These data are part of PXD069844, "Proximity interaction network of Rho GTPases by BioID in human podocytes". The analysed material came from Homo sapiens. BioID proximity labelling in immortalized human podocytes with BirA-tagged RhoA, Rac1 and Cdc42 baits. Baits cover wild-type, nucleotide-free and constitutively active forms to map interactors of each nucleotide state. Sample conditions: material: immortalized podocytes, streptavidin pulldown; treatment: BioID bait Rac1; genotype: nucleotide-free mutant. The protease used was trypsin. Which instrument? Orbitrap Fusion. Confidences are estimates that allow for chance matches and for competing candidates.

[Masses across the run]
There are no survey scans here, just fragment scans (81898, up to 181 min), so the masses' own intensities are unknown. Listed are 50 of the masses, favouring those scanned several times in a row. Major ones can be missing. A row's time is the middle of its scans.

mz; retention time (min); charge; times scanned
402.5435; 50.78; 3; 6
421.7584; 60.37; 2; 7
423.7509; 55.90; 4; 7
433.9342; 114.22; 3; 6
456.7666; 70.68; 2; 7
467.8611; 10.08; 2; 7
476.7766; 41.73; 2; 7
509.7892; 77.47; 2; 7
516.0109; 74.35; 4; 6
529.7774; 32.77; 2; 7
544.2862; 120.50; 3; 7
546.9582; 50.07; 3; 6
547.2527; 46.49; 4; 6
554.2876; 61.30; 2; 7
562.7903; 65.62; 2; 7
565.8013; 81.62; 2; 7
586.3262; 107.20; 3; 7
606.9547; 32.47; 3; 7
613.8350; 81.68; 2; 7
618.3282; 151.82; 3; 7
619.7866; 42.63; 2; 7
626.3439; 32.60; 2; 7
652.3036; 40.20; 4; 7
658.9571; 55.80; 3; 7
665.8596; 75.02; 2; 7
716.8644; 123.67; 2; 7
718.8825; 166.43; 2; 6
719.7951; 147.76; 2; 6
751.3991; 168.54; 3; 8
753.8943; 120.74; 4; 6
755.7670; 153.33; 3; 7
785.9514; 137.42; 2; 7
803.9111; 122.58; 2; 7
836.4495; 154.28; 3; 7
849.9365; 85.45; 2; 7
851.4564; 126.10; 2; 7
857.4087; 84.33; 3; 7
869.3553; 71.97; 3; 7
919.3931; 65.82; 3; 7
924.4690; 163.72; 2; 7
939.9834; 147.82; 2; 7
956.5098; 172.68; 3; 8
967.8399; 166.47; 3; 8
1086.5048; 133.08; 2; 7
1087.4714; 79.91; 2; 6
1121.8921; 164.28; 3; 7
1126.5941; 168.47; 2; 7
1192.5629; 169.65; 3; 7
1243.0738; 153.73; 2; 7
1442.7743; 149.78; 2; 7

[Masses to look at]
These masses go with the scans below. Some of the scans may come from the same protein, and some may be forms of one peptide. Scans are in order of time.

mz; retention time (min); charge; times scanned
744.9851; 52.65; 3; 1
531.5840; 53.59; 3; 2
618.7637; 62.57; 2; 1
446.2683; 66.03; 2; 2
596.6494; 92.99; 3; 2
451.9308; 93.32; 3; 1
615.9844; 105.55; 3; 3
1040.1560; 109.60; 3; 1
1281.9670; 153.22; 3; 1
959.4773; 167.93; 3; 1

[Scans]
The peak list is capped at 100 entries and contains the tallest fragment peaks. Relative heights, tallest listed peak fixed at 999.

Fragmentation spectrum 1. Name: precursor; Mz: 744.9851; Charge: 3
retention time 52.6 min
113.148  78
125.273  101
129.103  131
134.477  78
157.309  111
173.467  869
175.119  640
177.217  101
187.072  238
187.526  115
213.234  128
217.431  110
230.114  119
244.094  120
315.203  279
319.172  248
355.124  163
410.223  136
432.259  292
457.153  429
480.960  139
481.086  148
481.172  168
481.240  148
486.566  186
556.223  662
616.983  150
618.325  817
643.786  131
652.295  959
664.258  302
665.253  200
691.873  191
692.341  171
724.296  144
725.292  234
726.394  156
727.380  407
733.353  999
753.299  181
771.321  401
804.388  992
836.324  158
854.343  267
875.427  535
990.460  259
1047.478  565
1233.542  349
Match: SC(+58.01)HAVSQTQGEGDAADGEIGSR - 99%
Explained peaks:
y1 175.12
y3 319.17
y4 432.26
y6 618.33
y7 733.35
y8 804.39
y9 875.43
y10 990.46
y11 1047.48
y13 1233.54
b4 457.15
b5 556.22
b7 771.32
b7-H2O 753.30
internal-GE 187.07
internal-QT 230.11
internal-GEG 244.09

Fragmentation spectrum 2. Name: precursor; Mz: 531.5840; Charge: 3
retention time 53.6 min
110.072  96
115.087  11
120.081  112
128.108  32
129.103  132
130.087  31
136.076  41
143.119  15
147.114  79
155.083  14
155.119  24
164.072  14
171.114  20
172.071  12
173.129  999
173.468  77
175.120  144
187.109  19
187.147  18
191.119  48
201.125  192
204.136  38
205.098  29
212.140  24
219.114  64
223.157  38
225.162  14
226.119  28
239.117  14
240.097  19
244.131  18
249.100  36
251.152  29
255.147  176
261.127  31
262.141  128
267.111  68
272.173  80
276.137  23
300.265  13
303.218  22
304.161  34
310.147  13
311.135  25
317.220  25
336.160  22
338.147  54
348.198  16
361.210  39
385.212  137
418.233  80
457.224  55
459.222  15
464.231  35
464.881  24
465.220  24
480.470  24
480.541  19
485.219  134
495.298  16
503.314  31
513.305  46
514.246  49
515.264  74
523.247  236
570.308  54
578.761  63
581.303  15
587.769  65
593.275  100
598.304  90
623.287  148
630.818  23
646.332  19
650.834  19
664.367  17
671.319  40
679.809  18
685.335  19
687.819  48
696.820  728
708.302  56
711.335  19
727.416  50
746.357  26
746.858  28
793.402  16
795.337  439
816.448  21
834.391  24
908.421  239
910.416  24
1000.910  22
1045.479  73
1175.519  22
Match: TVFAEHISDEC(+58.01)KR - 99%
Explained peaks:
y1 175.12
y2 303.22
y3 464.23
y4 593.28
y5 708.30
y6 795.34
y7 908.42
y8 1045.48
y8(2+) 523.25
y9(2+) 587.77
y10(2+) 623.29
y11(2+) 696.82
y11(3+) 464.88
y12(2+) 746.36
b2 201.13
b3 348.20
b6 685.34
y8-H2O(2+) 514.25
y9-H2O(2+) 578.76
y11-H2O(2+) 687.82
a2 173.13
internal-FA-CO 191.12
internal-FA 219.11
internal-HI-CO 223.16
internal-EH-CO 239.12
internal-EH-H2O 249.10
internal-HI 251.15
internal-EH 267.11
internal-AEH 338.15
internal-FAEH 485.22
Imm-H 110.07
Imm-F 120.08
y11(3+) iso1 465.22
y12(2+) iso1 746.86

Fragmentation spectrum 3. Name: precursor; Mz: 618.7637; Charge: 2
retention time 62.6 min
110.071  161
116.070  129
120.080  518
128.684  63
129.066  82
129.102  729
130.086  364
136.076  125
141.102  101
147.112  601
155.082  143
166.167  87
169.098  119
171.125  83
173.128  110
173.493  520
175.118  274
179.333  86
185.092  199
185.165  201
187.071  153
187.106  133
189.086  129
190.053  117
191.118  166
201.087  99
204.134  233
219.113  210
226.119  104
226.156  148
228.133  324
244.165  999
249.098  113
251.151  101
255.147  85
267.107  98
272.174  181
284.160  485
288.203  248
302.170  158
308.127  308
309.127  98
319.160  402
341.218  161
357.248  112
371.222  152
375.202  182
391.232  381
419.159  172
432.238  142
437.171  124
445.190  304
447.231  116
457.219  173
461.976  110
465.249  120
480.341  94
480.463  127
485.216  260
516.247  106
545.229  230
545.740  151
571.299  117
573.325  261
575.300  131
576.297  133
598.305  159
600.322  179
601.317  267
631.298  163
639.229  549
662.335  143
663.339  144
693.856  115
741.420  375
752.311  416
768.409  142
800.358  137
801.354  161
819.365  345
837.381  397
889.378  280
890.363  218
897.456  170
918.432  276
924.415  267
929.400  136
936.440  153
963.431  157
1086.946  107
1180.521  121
Match: FAEHISDEC(+58.01)K - 99%
Explained peaks:
y1 147.11
y2 308.13
y3 437.17
y5 639.23
y6 752.31
y7 889.38
y7(2+) 445.19
y9(2+) 545.23
b2 219.11
b4 485.22
b7 800.36
b8 929.40
y1-H2O 129.10
y1-NH3 130.09
y3-H2O 419.16
a2 191.12
a4 457.22
Imm-H 110.07
Imm-F 120.08

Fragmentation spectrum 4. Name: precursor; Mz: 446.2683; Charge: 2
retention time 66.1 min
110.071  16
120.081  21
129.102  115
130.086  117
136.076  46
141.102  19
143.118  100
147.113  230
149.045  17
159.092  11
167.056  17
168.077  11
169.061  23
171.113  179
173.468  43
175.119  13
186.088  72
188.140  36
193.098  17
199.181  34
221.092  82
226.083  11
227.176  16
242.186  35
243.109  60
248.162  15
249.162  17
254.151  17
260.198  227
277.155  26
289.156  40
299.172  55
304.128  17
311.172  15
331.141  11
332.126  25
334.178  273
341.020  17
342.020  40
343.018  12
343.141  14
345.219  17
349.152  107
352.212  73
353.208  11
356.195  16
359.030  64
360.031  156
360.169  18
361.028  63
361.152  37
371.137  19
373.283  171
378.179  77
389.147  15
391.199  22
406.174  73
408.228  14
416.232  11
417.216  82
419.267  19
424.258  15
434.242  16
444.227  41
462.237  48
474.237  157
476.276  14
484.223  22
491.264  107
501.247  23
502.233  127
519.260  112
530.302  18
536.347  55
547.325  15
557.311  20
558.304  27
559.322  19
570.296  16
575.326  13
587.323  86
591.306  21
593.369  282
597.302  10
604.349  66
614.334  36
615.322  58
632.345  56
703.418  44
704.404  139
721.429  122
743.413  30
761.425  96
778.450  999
Match: IGQGYLIK - 99%
Explained peaks:
y1 147.11
y2 260.20
y3 373.28
y4 536.35
y5 593.37
y6 721.43
y7 778.45
b2 171.11
b3 299.17
b4 356.20
b5 519.26
b6 632.35
y1-H2O 129.10
y1-NH3 130.09
y2-H2O 242.19
y6-NH3 704.40
y7-NH3 761.43
b5-H2O 501.25
b5-NH3 502.23
b6-H2O 614.33
b6-NH3 615.32
a2 143.12
a5 491.26
a6 604.35
internal-GQ 186.09
internal-GY-CO 193.10
internal-LI-CO 199.18
internal-GY 221.09
internal-LI 227.18
internal-GQG 243.11
internal-YL-CO 249.16
internal-YL 277.16
internal-GYL 334.18
internal-QGY 349.15
internal-GQGY 406.17
internal-QGYL 462.24
Imm-Y 136.08

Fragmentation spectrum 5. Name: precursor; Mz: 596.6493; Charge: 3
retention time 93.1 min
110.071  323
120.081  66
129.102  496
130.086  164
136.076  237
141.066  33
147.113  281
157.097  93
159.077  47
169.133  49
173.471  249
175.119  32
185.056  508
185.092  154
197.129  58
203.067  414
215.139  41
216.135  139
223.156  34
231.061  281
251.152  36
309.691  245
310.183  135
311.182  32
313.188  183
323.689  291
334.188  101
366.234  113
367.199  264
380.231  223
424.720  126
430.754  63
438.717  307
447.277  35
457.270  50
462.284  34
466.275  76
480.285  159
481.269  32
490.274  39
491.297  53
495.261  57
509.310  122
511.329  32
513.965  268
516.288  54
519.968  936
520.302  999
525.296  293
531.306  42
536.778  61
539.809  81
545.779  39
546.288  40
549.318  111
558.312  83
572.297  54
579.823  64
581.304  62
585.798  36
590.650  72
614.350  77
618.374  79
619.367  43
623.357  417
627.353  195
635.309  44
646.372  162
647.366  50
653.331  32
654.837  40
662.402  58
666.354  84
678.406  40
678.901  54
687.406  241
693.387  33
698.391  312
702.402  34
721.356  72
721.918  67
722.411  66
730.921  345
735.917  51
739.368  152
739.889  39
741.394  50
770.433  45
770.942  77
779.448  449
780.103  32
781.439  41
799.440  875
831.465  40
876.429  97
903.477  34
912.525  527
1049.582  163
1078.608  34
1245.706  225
Match: DDPSKPVHLTAFLGYK - 99%
Explained peaks:
y1 147.11
y3 367.20
y4 480.29
y5 627.35
y6 698.39
y7 799.44
y8 912.53
y9 1049.58
y9(2+) 525.30
y11 1245.71
y11(2+) 623.36
y12(2+) 687.41
y13(2+) 730.92
y14(2+) 779.45
y14(3+) 519.97
y15(3+) 558.31
b2 231.06
b7 739.37
b8 876.43
b8(2+) 438.72
b9(2+) 495.26
b10(2+) 545.78
b11(2+) 581.30
b12(2+) 654.84
b14(2+) 739.89
y1-H2O 129.10
y1-NH3 130.09
y9-H2O(2+) 516.29
y11-H2O(2+) 614.35
y13-H2O(2+) 721.92
y13-NH3(2+) 722.41
b7-H2O 721.36
b10-H2O(2+) 536.78
b11-H2O(2+) 572.30
a2 203.07
p-H2O(3+) 590.65
internal-PS-CO 157.10
internal-PV-CO 169.13
internal-PS 185.09
internal-PV 197.13
internal-LT 215.14
internal-SK 216.14
internal-HL-CO 223.16
internal-HL 251.15
internal-PSK 313.19
internal-PVH 334.19
internal-PVHL 447.28
internal-KPVH 462.28
internal-PSKPV 509.31
internal-PSKPVH 646.37
Imm-H 110.07
Imm-F 120.08
Imm-Y 136.08
y14(3+) iso1 520.30

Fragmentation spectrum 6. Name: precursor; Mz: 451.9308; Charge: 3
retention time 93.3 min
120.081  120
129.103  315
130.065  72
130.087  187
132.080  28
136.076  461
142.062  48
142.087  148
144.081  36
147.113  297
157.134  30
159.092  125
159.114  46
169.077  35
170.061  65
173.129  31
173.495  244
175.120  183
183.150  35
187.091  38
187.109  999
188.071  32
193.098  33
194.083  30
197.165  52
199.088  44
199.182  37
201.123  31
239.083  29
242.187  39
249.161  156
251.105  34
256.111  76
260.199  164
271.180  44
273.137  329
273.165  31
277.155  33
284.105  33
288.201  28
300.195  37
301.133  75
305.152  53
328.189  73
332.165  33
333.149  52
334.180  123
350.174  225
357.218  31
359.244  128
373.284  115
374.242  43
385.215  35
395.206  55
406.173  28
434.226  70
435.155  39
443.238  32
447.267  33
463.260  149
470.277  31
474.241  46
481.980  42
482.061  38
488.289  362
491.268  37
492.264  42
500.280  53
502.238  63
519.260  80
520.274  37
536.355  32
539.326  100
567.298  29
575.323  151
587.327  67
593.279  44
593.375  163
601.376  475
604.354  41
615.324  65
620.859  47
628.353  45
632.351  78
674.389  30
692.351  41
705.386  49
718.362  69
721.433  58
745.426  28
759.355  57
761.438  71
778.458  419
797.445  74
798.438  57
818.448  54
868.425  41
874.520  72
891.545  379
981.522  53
Compared with scan 4, the neutral mass is about 462.25 Da heavier. The peaks in common include that scan's y1, y2, y3, y4, y5, y6 and y7. Shifted by that mass: that scan's b3 to 761.44 (b6 here), b4 to 818.45 (b7 here), b5 to 981.52 (b8 here).
Match: IYK(+58.01)IGQGYLIK - 75%
Explained peaks:
y1 147.11
y2 260.20
y3 373.28
y4 536.36
y5 593.38
y6 721.43
y7 778.46
y8 891.55
y9(2+) 539.33
y10(2+) 620.86
b2 277.16
b3 463.26
b6 761.44
b7 818.45
b8 981.52
b8(2+) 491.27
b10(2+) 604.35
y1-H2O 129.10
y1-NH3 130.09
y2-H2O 242.19
y8-NH3 874.52
a2 249.16
internal-GYL 334.18
internal-K(+58.01)IG 357.22
internal-GYLI 447.27
Imm-Y 136.08

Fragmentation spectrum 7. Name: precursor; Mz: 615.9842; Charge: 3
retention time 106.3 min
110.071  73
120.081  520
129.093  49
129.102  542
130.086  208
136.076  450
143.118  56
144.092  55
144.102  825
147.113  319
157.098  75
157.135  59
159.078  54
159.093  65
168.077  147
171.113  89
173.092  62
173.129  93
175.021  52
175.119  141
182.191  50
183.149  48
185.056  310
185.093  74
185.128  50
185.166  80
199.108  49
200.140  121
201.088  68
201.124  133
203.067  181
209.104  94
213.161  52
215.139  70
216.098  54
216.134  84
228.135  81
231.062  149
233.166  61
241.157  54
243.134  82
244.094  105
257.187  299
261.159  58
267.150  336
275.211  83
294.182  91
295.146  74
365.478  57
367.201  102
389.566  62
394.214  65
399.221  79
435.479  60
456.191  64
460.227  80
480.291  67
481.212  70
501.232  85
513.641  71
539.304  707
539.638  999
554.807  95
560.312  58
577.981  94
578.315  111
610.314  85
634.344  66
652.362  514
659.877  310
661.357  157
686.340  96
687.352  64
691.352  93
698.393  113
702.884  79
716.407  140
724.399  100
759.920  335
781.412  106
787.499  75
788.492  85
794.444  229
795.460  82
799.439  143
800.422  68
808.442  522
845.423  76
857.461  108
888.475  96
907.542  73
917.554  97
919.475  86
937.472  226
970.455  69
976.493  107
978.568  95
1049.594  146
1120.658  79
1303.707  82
Match: unidentified

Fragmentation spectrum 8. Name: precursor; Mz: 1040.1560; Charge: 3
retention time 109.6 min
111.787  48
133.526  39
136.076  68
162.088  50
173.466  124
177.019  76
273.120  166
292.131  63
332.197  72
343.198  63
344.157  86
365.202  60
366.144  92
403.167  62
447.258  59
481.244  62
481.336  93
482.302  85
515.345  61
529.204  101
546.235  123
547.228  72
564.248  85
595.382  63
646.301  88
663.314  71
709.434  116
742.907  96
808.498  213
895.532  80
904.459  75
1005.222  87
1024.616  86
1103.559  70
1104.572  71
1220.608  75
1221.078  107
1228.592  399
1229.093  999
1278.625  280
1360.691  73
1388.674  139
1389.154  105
Match: SGQAGYVPC(+58.01)NILGEARPEDAGAPFEQAGQK - 60%
Explained peaks:
y3 332.20
y8 904.46
y11 1103.56
y23(2+) 1228.59
b3 273.12
b4 344.16
b6 564.25
b7 663.31
b6-H2O 546.24
b6-NH3 547.23
b7-NH3 646.30
b24-H2O(2+) 1221.08
internal-AGY 292.13
Imm-Y 136.08
y11 iso1 1104.57
y23(2+) iso1 1229.09

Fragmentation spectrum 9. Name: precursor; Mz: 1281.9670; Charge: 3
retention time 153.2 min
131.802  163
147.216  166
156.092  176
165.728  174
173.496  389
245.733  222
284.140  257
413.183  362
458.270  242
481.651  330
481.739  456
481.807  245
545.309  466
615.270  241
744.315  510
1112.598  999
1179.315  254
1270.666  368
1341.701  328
Match: FHSGWEPPVDVLQEAPWEVEGLASAPIEEVSPVSR - 60%
Explained peaks:
y4 458.27
y5 545.31
y10 1112.60
y12 1270.67
y13 1341.70
b5 615.27
b6 744.32
internal-PW 284.14
internal-WEP 413.18

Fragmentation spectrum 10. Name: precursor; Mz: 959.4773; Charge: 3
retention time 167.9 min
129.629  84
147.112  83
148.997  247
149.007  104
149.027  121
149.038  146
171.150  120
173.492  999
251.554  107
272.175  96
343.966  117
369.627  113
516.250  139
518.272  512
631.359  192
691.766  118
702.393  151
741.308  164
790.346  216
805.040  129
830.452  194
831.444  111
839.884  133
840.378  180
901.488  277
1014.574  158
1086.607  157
Match: VVC(+58.01)GVSEQTTC(+58.01)QEVVIALAQAIGQTGR - 90%
Explained peaks:
y5 518.27
y6 631.36
y7 702.39
y8 830.45
y9 901.49
y10 1014.57
b5 516.25
a2 171.15

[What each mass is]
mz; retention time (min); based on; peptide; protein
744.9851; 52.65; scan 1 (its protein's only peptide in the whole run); SC(+58.01)HAVSQTQGEGDAADGEIGSR; PLCB4 (rests on one peptide)
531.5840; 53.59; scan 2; TVFAEHISDEC(+58.01)KR; RPL3
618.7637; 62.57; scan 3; FAEHISDEC(+58.01)K; RPL3
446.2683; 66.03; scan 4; IGQGYLIK; RPL3
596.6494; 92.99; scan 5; DDPSKPVHLTAFLGYK; RPL3
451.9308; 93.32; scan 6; IYK(+58.01)IGQGYLIK (uncertain); RPL3, if the peptide is right
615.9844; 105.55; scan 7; unknown; -
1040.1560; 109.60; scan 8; SGQAGYVPC(+58.01)NILGEARPEDAGAPFEQAGQK (uncertain); EPS8L2, if the peptide is right
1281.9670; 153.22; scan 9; FHSGWEPPVDVLQEAPWEVEGLASAPIEEVSPVSR (uncertain); EPS8L2, if the peptide is right
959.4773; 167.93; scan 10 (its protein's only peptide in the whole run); VVC(+58.01)GVSEQTTC(+58.01)QEVVIALAQAIGQTGR; RASSF7 (rests on one peptide)

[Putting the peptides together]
- Scans 2, 3, 4 and 5: 4 peptides of Large ribosomal subunit protein uL3 (RPL3, P39023). These scans cover residues 35-50, 104-116 and 287-294 of its 403 residues. Scan 6 may belong here too.